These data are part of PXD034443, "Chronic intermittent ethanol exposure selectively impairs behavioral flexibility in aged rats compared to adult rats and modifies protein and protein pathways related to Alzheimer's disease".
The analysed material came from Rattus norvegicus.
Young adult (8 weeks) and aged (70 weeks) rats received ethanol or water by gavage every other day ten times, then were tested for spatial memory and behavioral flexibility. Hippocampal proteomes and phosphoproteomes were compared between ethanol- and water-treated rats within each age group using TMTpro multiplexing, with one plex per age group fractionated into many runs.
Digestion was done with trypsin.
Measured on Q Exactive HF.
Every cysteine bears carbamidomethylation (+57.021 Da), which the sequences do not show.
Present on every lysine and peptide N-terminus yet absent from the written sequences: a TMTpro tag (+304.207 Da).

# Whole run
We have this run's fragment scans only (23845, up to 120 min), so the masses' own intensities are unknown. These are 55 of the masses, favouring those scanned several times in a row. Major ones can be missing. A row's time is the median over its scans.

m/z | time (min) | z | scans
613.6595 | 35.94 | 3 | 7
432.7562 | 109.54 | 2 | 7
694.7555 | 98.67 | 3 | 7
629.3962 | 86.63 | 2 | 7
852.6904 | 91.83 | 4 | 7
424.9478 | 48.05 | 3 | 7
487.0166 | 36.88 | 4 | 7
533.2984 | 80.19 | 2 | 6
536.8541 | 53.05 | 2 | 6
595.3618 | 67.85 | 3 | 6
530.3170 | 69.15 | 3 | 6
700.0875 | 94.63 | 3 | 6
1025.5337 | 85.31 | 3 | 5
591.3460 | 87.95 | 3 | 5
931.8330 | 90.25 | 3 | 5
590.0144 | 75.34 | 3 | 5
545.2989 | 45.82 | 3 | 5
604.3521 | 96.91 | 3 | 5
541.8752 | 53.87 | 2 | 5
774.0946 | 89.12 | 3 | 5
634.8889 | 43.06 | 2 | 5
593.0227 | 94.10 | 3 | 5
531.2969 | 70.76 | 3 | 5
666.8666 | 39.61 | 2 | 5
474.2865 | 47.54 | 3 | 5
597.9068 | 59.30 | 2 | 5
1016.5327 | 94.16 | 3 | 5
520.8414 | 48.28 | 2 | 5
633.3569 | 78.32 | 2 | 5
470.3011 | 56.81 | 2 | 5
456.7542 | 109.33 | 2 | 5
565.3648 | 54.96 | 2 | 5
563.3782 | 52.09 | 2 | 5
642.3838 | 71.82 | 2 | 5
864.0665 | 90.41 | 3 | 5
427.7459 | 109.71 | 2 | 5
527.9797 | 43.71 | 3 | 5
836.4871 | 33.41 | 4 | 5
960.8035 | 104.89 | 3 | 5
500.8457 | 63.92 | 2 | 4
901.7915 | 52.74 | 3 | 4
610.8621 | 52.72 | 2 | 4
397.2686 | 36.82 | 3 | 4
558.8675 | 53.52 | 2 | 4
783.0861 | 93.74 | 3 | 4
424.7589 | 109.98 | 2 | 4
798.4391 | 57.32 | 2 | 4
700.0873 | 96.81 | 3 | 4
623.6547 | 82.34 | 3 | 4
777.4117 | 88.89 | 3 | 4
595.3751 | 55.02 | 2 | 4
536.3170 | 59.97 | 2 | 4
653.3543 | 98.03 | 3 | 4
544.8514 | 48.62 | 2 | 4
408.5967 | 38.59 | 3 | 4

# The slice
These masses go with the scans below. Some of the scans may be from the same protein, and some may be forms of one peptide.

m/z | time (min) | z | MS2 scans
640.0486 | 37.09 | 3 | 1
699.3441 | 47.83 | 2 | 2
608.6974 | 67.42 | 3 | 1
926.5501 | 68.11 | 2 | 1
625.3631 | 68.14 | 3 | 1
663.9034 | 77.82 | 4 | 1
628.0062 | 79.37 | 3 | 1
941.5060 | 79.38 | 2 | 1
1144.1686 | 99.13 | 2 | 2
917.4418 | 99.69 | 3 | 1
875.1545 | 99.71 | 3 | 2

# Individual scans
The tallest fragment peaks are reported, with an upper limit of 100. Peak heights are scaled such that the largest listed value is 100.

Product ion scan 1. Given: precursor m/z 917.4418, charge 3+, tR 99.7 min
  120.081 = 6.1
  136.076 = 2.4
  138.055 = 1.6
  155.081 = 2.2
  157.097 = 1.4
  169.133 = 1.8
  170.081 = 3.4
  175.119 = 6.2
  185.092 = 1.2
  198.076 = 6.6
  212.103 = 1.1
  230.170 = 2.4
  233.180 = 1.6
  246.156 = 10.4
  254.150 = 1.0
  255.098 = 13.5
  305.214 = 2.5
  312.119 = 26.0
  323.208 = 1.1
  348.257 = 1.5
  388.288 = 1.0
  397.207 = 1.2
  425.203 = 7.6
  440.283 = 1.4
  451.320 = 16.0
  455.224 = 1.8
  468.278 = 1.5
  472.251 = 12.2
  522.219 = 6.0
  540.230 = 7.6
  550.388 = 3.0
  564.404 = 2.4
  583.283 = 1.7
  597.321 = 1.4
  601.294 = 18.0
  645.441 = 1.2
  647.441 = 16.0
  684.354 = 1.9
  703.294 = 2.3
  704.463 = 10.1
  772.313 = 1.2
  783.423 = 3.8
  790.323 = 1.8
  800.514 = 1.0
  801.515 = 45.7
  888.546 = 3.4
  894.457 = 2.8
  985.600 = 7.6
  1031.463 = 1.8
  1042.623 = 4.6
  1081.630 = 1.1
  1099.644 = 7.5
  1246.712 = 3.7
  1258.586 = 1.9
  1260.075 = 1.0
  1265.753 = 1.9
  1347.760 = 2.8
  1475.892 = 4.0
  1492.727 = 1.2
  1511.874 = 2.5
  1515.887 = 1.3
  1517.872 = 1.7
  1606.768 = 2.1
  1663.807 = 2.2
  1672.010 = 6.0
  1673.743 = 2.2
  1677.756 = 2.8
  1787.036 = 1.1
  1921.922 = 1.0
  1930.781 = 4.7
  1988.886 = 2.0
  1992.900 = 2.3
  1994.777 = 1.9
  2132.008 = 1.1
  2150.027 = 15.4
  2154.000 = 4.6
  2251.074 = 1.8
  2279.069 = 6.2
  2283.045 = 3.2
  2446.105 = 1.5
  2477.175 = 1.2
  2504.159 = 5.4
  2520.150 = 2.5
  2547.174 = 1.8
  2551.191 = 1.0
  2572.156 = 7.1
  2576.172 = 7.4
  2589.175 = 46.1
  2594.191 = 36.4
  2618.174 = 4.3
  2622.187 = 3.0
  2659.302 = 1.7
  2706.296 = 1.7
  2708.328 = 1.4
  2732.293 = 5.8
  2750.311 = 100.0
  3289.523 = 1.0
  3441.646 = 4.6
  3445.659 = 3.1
Fragment annotation: 175.12 (y1 +R), 246.16 (y2 +A), 472.25 (y4 +PE), 601.29 (y5 +E), 1031.46 (y9), 1258.59 (y11 +NL), 2154.00 (y19), 2283.05 (y20 +E), 468.28 (b1 +Y), 597.32 (b2 +E), 684.35 (b3 +S), 783.42 (b4 +V), 1492.73 (b10), 1606.77 (b11 +N), 1921.92 (b14 +LDS), 2150.03 (b16 +LD), 2279.07 (b17 +E), 455.22 (y4-NH3), 583.28 (y5-H2O), 2132.01 (b16-H2O), 440.28 (a1), 2251.07 (a17), 2750.31 (prec), 136.08 (imm Y), 305.21 (intact tag)
Sequences that fit:
  YESVIATLCENLDSLDEPEAR with a sodium ion in place of a proton (+21.982 Da) (unlocalised) (high)

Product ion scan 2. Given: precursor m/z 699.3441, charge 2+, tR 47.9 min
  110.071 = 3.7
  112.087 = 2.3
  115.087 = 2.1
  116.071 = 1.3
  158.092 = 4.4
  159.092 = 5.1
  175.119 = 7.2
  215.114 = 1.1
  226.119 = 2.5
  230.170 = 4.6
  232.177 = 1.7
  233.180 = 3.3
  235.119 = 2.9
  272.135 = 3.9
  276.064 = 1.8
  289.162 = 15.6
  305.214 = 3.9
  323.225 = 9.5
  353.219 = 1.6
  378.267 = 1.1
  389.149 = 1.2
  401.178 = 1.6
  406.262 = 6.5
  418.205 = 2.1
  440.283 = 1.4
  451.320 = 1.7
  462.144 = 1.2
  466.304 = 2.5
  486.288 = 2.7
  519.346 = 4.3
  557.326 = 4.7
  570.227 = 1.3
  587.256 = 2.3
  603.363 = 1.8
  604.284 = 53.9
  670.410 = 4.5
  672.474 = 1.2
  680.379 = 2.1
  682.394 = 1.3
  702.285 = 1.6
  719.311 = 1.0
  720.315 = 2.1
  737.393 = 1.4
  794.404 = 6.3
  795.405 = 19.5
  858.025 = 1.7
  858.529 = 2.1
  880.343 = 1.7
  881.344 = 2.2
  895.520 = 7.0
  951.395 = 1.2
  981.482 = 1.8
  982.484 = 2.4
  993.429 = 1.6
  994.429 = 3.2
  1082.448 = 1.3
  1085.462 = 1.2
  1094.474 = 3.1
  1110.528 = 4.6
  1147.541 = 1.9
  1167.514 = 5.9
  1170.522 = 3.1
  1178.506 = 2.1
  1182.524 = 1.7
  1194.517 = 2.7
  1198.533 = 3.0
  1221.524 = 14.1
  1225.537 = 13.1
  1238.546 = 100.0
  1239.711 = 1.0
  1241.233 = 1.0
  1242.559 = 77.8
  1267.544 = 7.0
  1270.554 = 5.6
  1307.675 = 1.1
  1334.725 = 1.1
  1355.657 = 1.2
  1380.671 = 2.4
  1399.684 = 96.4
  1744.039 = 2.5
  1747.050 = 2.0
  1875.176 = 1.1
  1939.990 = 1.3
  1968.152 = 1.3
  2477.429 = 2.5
Fragment annotation: 175.12 (y1 +R), 289.16 (y3 +GG), 418.21 (y4 +E), 604.28 (y5 +W), 719.31 (y6 +D), 406.26 (b1 +T), 519.35 (b2 +I), 794.40 (b4 +CD), 158.09 (y1-NH3), 215.11 (y2-NH3), 272.14 (y3-NH3), 401.18 (y4-NH3), 587.26 (y5-NH3), 702.29 (y6-NH3), 378.27 (a1), 112.09 (imm R-NH3), 159.09 (imm W), 305.21 (intact tag)
Sequences that fit:
  TICDWEGGR (very high)

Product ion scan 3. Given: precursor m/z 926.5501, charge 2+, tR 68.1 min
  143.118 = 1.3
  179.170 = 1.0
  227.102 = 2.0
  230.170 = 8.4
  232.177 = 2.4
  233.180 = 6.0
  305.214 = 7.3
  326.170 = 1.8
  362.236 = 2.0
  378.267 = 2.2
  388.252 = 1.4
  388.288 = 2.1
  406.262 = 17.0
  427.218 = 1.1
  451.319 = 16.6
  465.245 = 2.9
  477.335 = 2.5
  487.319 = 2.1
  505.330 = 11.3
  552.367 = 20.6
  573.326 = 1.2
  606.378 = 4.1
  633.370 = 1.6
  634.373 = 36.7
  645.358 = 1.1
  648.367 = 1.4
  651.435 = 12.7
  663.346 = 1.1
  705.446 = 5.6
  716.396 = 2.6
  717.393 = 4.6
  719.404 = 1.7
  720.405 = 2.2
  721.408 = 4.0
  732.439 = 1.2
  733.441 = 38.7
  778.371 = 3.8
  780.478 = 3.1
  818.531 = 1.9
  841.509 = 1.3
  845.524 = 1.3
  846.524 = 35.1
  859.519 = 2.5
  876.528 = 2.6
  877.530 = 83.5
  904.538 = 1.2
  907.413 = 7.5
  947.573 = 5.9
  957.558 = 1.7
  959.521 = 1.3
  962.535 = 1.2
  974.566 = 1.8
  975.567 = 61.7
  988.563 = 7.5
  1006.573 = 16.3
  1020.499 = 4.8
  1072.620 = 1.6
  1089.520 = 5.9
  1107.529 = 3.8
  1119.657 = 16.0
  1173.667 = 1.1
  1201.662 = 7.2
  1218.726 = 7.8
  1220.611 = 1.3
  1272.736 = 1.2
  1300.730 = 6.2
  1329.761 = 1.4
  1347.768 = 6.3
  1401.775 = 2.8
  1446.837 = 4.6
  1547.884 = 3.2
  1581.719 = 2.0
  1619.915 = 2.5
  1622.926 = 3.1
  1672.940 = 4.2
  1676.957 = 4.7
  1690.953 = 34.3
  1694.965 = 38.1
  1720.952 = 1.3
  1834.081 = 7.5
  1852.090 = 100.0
Fragment annotation: 451.32 (y1 +K), 552.37 (y2 +T), 651.44 (y3 +V), 780.48 (y4 +E), 877.53 (y5 +P), 1006.57 (y6 +E), 1119.66 (y7 +L), 1218.73 (y8 +V), 1347.77 (y9 +E), 1446.84 (y10 +V), 406.26 (b1 +T), 505.33 (b2 +V), 634.37 (b3 +E), 733.44 (b4 +V), 846.52 (b5 +L), 975.57 (b6 +E), 1072.62 (b7 +P), 1201.66 (b8 +E), 1300.73 (b9 +V), 1401.78 (b10 +T), 859.52 (y5-H2O), 988.56 (y6-H2O), 1329.76 (y9-H2O), 487.32 (b2-H2O), 957.56 (b6-H2O), 378.27 (a1), 477.34 (a2), 606.38 (a3), 705.45 (a4), 818.53 (a5), 947.57 (a6), 1173.67 (a8), 1272.74 (a9), 1852.09 (prec), 227.10 (internal EP), 326.17 (internal PEV), 427.22 (internal PEVT), 305.21 (intact tag)
Sequences that fit:
  TVEVLEPEVTK (very high)

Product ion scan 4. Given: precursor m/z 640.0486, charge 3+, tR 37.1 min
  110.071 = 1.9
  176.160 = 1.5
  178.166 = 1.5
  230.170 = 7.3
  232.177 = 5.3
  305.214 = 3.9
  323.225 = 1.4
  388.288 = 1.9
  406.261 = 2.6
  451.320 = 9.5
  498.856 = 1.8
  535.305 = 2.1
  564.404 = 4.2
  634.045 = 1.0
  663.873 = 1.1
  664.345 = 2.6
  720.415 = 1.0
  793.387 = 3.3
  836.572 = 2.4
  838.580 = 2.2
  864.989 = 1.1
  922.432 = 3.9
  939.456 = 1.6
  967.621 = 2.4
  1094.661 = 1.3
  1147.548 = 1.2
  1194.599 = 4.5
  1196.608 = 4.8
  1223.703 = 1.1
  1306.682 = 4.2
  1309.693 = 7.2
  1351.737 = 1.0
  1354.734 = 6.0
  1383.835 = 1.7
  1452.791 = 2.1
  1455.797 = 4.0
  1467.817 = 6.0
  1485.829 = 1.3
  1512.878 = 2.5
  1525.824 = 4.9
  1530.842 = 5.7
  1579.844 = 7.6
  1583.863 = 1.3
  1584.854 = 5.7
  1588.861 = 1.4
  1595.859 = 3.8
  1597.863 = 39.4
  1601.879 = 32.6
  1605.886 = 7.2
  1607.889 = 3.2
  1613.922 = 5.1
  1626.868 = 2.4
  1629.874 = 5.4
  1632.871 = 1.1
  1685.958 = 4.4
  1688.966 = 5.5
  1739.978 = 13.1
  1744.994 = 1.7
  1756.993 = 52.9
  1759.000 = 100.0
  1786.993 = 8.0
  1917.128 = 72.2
Fragment annotation: 451.32 (y1 +K), 564.40 (y2 +I), 498.86 (y3++ +K), 1383.84 (y6 +EEE), 1512.88 (y7 +E), 406.26 (b1 +T), 535.31 (b2 +E), 664.35 (b3 +E), 793.39 (b4 +E), 922.43 (b5 +E), 1354.73 (b6 +K), 1467.82 (b7 +I), 634.05 (prec-H2O+++), 305.21 (intact tag)
Sequences that fit:
  TEEEEKIK (high)

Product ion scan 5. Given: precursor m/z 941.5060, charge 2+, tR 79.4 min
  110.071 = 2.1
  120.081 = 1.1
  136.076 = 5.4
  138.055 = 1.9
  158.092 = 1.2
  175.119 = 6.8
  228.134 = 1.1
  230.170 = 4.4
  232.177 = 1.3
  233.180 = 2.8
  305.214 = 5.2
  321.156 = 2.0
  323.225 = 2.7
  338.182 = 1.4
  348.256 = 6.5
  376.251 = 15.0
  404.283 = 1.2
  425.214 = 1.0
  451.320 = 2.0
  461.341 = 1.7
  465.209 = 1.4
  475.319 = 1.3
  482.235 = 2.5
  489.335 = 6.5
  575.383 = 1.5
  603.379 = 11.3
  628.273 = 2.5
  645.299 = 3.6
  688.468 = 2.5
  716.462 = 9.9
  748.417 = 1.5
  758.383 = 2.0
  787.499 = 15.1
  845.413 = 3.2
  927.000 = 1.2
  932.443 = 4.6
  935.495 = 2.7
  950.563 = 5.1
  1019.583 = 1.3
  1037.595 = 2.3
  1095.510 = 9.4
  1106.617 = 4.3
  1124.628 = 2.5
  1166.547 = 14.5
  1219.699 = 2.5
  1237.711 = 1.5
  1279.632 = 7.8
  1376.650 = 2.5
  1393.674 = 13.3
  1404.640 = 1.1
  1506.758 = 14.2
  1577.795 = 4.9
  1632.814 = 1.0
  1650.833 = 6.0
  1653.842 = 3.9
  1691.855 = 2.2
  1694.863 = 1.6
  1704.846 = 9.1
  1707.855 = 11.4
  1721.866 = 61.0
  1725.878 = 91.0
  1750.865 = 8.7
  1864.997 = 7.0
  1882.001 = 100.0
Fragment annotation: 175.12 (y1 +R), 338.18 (y2 +Y), 425.21 (y3 +S), 482.24 (y4 +G), 645.30 (y5 +Y), 758.38 (y6 +I), 845.41 (y7 +S), 932.44 (y8 +S), 1095.51 (y9 +Y), 1166.55 (y10 +A), 1279.63 (y11 +L), 1393.67 (y12 +N), 1506.76 (y13 +L), 376.25 (b1 +A), 489.34 (b2 +L), 603.38 (b3 +N), 716.46 (b4 +L), 787.50 (b5 +A), 950.56 (b6 +Y), 1037.60 (b7 +S), 1124.63 (b8 +S), 1237.71 (b9 +I), 158.09 (y1-NH3), 321.16 (y2-NH3), 465.21 (y4-NH3), 628.27 (y5-NH3), 1376.65 (y12-NH3), 1019.58 (b7-H2O), 1106.62 (b8-H2O), 1219.70 (b9-H2O), 348.26 (a1), 461.34 (a2), 575.38 (a3), 688.47 (a4), 1882.00 (prec), 136.08 (imm Y), 305.21 (intact tag)
Sequences that fit:
  ALNLAYSSIYGSYR (very high)

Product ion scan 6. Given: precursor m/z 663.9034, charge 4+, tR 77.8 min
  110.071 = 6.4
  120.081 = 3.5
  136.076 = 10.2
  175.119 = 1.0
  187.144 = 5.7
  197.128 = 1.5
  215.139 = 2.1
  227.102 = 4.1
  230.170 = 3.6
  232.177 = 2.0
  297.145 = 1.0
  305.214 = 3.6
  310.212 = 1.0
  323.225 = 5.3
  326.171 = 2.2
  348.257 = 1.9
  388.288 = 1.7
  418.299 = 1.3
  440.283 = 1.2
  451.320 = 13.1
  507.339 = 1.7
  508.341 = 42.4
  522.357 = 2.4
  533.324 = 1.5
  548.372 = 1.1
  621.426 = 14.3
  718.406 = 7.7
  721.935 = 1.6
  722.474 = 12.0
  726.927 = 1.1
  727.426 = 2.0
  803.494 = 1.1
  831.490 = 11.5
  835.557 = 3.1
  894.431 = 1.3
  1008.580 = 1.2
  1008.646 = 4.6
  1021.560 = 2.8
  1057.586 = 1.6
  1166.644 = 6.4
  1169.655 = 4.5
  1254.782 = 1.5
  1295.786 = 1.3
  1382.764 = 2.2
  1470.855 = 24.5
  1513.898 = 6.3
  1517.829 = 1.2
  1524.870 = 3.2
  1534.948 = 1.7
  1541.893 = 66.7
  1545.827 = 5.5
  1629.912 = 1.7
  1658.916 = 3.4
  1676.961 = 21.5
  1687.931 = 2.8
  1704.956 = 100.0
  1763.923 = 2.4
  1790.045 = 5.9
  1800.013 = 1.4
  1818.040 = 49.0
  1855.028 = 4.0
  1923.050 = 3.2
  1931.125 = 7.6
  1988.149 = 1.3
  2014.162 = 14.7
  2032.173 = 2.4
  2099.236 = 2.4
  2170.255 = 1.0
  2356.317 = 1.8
Fragment annotation: 451.32 (y1 +K), 508.34 (y2 +G), 621.43 (y3 +L), 722.47 (y4 +T), 835.56 (y5 +L), 1008.65 (b3 +RKD), 1254.78 (b5 +FV), 1470.86 (b7 +SE), 1541.89 (b8 +A), 1704.96 (b9 +Y), 1818.04 (b10 +L), 1931.13 (b11 +L), 2032.17 (b12 +T), 726.93 (b7-H2O++), 1524.87 (b8-NH3), 1687.93 (b9-NH3), 2014.16 (b12-H2O), 1513.90 (a8), 1676.96 (a9), 1790.05 (a10), 187.14 (internal LT-CO), 197.13 (internal LT-H2O), 215.14 (internal LT), 120.08 (imm F), 136.08 (imm Y), 305.21 (intact tag)
Sequences that fit:
  RKDFVSEAYLLTLGK (low)
  RKDFVSEAYLITLGK (low)

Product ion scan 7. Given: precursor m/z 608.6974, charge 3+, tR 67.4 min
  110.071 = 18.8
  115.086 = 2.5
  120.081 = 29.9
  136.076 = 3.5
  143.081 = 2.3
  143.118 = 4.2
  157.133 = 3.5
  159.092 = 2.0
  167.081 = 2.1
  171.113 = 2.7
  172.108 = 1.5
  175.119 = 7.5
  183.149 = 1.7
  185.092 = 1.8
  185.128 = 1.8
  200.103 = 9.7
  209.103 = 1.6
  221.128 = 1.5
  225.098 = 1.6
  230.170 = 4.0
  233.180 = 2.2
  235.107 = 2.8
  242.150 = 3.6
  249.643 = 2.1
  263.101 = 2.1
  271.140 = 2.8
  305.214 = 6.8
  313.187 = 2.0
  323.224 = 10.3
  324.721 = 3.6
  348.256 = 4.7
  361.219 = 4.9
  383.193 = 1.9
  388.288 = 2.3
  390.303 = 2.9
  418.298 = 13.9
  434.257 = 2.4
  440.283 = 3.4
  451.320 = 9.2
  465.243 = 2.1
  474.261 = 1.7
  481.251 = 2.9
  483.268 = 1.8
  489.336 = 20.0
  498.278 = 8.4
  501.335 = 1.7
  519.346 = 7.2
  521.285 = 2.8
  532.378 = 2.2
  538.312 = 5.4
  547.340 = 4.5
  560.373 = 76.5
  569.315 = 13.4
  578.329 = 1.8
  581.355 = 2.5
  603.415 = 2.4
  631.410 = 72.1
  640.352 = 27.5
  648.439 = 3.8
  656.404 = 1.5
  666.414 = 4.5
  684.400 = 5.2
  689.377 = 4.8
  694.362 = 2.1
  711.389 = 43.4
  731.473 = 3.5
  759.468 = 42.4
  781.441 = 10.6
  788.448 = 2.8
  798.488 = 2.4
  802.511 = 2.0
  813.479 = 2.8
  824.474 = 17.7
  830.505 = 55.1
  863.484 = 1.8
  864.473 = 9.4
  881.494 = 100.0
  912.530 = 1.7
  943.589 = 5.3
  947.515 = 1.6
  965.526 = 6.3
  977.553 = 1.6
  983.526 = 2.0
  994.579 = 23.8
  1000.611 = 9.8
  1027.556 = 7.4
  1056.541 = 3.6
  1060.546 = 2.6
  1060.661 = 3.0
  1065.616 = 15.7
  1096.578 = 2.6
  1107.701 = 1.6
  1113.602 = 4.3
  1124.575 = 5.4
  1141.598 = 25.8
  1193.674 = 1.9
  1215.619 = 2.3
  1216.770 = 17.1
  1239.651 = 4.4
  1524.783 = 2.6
Fragment annotation: 175.12 (y1 +R), 361.22 (y3 +SV), 498.28 (y4 +H), 249.64 (y4++), 569.32 (y5 +A), 640.35 (y6 +A), 711.39 (y7 +A), 824.47 (y8 +L), 881.49 (y9 +G), 994.58 (y10 +I), 1065.62 (y11 +A), 1193.67 (y12 +Q), 418.30 (b1 +L), 489.34 (b2 +A), 560.37 (b3 +A), 631.41 (b4 +A), 759.47 (b5 +Q), 830.51 (b6 +A), 943.59 (b7 +I), 1000.61 (b8 +G), 172.11 (y3-H2O++), 481.25 (y4-NH3), 694.36 (y7-NH3), 863.48 (y9-H2O), 864.47 (y9-NH3), 977.55 (y10-NH3), 813.48 (b6-NH3), 390.30 (a1), 532.38 (a3), 603.42 (a4), 731.47 (a5), 802.51 (a6), 115.09 (internal AA-CO), 143.08 (internal AA), 143.12 (internal IG-CO), 157.13 (internal AI-CO), 171.11 (internal IG), 185.13 (internal AI), 200.10 (internal AQ), 209.10 (internal AH), 225.10 (internal HS), 242.15 (internal AIG), 271.14 (internal AAQ), 313.19 (internal QAI), 110.07 (imm H), 305.21 (intact tag)
Sequences that fit:
  LAAAQAIGLAAAHSVR (very high)

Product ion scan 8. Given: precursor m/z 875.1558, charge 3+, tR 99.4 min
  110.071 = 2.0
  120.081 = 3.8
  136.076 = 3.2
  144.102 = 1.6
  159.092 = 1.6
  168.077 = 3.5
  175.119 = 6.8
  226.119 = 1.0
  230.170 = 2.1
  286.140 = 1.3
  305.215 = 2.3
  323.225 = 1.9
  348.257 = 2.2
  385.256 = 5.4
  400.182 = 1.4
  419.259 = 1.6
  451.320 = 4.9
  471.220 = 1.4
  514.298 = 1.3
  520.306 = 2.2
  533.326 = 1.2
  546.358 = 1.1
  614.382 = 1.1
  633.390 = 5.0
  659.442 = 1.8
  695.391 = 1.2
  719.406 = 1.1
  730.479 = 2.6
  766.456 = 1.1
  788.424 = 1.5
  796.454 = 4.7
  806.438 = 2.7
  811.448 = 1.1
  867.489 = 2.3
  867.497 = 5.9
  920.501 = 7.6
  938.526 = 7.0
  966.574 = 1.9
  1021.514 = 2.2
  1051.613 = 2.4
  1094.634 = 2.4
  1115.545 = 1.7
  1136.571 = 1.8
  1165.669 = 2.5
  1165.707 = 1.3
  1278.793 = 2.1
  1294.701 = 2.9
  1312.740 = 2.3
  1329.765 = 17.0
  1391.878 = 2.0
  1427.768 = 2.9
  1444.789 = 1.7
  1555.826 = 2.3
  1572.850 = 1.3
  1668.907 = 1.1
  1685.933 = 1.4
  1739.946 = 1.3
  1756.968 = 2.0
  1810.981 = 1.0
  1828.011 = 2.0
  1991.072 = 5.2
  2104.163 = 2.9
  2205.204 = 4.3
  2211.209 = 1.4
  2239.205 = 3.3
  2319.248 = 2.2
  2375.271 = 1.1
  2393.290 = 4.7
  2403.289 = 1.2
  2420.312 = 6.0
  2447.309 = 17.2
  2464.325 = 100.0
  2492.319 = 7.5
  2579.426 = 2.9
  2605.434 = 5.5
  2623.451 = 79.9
Fragment annotation: 175.12 (y1 +R), 385.26 (y3 +PL), 514.30 (y4 +E), 1329.77 (y11), 1444.79 (y12 +D), 1572.85 (y13 +Q), 1685.93 (y14 +L), 1756.97 (y15 +A), 1828.01 (y16 +A), 1991.07 (y17 +Y), 2104.16 (y18 +I), 2205.20 (y19 +T), 419.26 (b1 +N), 520.31 (b2 +T), 633.39 (b3 +I), 796.45 (b4 +Y), 867.49 (b5 +A), 938.53 (b6 +A), 1051.61 (b7 +L), 1294.70 (b9 +QD), 2239.21 (b17), 766.46 (y6-NH3), 867.50 (y7-NH3), 966.57 (y8-NH3), 1094.63 (y9-NH3), 1165.67 (y10-NH3), 1312.74 (y11-NH3), 1427.77 (y12-NH3), 1555.83 (y13-NH3), 1668.91 (y14-NH3), 1810.98 (y16-NH3), 2319.25 (b18-NH3), 2211.21 (a17), 2623.45 (prec), 120.08 (imm F), 136.08 (imm Y), 305.22 (intact tag)
Sequences that fit:
  NTIYAALQDFAQVTLREPLR (very high)

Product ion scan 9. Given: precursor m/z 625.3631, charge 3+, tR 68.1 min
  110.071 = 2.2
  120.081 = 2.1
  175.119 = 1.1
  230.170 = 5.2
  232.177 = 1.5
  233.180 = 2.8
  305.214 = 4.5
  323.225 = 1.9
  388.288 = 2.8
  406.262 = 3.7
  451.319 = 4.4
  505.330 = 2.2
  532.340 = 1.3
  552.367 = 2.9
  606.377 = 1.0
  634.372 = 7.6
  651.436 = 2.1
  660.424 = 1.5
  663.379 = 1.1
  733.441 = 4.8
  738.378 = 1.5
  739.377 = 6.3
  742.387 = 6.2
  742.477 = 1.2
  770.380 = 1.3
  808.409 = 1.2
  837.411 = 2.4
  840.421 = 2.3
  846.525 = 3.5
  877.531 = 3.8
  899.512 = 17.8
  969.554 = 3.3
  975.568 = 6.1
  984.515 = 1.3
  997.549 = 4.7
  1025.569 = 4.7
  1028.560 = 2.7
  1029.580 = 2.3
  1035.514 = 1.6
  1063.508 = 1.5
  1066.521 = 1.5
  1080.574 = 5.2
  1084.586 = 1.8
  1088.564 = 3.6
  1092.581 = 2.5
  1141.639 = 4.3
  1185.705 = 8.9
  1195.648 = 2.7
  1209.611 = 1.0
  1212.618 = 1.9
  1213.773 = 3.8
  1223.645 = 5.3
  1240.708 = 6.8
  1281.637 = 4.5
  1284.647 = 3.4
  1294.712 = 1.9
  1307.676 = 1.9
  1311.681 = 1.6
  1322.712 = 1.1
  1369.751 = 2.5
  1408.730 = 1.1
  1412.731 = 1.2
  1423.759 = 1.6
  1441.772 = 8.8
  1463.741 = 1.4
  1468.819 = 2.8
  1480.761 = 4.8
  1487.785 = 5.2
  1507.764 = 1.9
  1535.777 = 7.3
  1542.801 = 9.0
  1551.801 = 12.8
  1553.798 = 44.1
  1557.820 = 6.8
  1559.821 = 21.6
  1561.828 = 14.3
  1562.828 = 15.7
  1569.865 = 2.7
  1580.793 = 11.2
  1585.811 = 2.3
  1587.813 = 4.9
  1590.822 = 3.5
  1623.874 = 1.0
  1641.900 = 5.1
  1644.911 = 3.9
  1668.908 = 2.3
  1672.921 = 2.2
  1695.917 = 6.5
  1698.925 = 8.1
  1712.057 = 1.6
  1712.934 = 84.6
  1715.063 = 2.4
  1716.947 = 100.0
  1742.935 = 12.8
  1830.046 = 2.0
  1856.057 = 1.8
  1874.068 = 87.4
Fragment annotation: 451.32 (y1 +K), 552.37 (y2 +T), 651.44 (y3 +V), 899.51 (y5 +PE[Cation:Na]), 1028.56 (y6 +E), 1141.64 (y7 +L), 1240.71 (y8 +V), 1369.75 (y9 +E), 1468.82 (y10 +V), 406.26 (b1 +T), 505.33 (b2 +V), 634.37 (b3 +E), 733.44 (b4 +V), 846.53 (b5 +L), 975.57 (b6 +E), 1223.65 (b8 +PE[Cation:Na]), 1322.71 (b9 +V), 1423.76 (b10 +T), 606.38 (a3), 1195.65 (a8), 1294.71 (a9), 1874.07 (prec), 305.21 (intact tag)
Sequences that fit:
  TVEVLEPEVTK + a sodium ion in place of a proton (+21.982 Da) (site open) (low)

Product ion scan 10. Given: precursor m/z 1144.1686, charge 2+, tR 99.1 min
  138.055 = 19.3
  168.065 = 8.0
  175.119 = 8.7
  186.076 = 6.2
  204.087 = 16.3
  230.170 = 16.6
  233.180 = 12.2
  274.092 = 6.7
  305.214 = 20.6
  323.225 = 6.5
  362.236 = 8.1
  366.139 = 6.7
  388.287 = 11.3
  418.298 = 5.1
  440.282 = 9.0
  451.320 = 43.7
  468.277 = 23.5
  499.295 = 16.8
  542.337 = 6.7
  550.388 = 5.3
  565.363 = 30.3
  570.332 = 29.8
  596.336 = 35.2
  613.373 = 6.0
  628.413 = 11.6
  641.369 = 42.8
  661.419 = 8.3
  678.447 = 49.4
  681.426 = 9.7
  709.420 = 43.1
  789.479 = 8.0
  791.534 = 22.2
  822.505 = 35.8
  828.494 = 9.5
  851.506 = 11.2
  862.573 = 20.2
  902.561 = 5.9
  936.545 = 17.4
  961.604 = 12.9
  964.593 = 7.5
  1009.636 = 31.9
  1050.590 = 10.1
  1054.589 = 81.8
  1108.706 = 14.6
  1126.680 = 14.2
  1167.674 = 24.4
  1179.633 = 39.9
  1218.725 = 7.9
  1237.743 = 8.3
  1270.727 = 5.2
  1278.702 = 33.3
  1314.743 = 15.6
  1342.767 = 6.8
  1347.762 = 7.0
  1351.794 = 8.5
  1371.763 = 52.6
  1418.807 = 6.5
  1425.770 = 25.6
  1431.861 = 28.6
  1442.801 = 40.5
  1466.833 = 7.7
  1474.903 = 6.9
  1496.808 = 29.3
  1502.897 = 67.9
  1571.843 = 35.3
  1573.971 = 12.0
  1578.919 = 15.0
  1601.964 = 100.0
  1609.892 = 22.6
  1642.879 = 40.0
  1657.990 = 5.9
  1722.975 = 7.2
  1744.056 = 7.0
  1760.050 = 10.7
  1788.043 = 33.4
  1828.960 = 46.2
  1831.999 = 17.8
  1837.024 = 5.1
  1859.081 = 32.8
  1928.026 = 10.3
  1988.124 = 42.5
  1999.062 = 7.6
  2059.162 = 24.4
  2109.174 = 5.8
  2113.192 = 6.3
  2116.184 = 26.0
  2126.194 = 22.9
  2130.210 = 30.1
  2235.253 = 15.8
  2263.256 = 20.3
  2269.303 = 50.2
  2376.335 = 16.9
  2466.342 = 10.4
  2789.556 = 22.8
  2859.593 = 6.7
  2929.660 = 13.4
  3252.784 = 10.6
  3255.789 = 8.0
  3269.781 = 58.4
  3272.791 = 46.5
Fragment annotation: 451.32 (y1 +K), 565.36 (y2 +N), 678.45 (y3 +L), 791.53 (y4 +I), 862.57 (y5 +A), 1009.64 (y6 +F), 1108.71 (y7 +V), 1237.74 (y8 +E), 1351.79 (y9 +N), 1578.92 (y11 +LN), 468.28 (b1 +Y), 596.34 (b2 +Q), 709.42 (b3 +I), 822.51 (b4 +L), 936.55 (b5 +N), 1050.59 (b6 +N), 1179.63 (b7 +E), 1278.70 (b8 +V), 1425.77 (b9 +F), 1496.81 (b10 +A), 1609.89 (b11 +I), 1722.98 (b12 +L), 1837.02 (b13 +N), 661.42 (y3-NH3), 440.28 (a1), 681.43 (a3), 305.21 (intact tag)
Sequences that fit:
  YQILNNEVFAILNK (very high)

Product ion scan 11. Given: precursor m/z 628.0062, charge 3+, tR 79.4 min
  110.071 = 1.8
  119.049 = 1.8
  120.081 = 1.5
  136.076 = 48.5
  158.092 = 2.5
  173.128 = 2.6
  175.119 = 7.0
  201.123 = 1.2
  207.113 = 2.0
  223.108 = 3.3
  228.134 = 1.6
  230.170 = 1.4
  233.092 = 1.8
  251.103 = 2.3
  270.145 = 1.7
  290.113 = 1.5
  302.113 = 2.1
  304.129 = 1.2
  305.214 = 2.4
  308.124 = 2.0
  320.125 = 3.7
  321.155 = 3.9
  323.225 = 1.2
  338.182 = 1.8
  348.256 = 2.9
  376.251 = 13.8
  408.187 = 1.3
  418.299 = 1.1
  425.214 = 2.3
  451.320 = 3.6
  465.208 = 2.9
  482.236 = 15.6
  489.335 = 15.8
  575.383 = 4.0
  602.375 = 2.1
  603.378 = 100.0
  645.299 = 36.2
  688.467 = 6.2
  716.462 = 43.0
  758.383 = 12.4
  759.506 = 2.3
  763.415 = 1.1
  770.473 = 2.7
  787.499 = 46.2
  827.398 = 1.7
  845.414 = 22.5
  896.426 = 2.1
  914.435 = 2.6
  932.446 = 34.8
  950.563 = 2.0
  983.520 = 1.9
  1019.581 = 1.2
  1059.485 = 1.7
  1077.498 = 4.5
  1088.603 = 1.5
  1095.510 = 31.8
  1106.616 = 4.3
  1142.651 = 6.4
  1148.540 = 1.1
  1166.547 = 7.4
Same neutral mass as scan 5, in a different charge state and at about the same time. Shared peaks include that scan's y3, y4, y5, y6, y7, y8, y9 and y10.
Fragment annotation: 175.12 (y1 +R), 338.18 (y2 +Y), 425.21 (y3 +S), 482.24 (y4 +G), 645.30 (y5 +Y), 758.38 (y6 +I), 845.41 (y7 +S), 932.45 (y8 +S), 1095.51 (y9 +Y), 1166.55 (y10 +A), 376.25 (b1 +A), 489.34 (b2 +L), 603.38 (b3 +N), 716.46 (b4 +L), 787.50 (b5 +A), 950.56 (b6 +Y), 158.09 (y1-NH3), 321.16 (y2-NH3), 408.19 (y3-NH3), 465.21 (y4-NH3), 827.40 (y7-H2O), 914.44 (y8-H2O), 1077.50 (y9-H2O), 1148.54 (y10-H2O), 770.47 (b5-NH3), 1019.58 (b7-H2O), 1106.62 (b8-H2O), 348.26 (a1), 575.38 (a3), 688.47 (a4), 759.51 (a5), 173.13 (internal SI-CO), 201.12 (internal SI), 223.11 (internal YS-CO), 228.13 (internal LN), 233.09 (internal YS-H2O), 251.10 (internal YS), 290.11 (internal YGS-H2O), 308.12 (internal YGS), 136.08 (imm Y), 305.21 (intact tag)
Sequences that fit:
  ALNLAYSSIYGSYR (very high)

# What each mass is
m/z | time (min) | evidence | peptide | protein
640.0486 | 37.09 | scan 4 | TEEEEKIK | Uchl3
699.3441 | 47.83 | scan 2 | TICDWEGGR | Cyfip2
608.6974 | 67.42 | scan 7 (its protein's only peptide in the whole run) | LAAAQAIGLAAAHSVR | Bloc1s3 (rests on one peptide)
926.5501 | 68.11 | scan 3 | TVEVLEPEVTK | Cyfip2
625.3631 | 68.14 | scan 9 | TVEVLEPEVTK plus a sodium ion in place of a proton (+21.982 Da), site not determined (only a guess) | Cyfip2, if the peptide is right
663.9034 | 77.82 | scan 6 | RKDFVSEAYLLTLGK (I or L uncertain) | Cyfip2
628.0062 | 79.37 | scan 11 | ALNLAYSSIYGSYR | a variant or close relative of Cyfip2
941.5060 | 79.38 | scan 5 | ALNLAYSSIYGSYR | a variant or close relative of Cyfip2
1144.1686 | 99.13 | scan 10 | YQILNNEVFAILNK | Cyfip2
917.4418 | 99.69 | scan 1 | YESVIATLCENLDSLDEPEAR and a sodium ion in place of a proton (+21.982 Da), position not fixed by the fragments | Ap1b1
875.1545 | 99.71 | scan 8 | NTIYAALQDFAQVTLREPLR | Cyfip2

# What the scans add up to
- Scans 2, 3, 5, 6, 8, 10 and 11: 6 peptides of Cytoplasmic FMR1-interacting protein (Cyfip2, D3ZX82) or of its close relatives. Scan 9 may belong here too.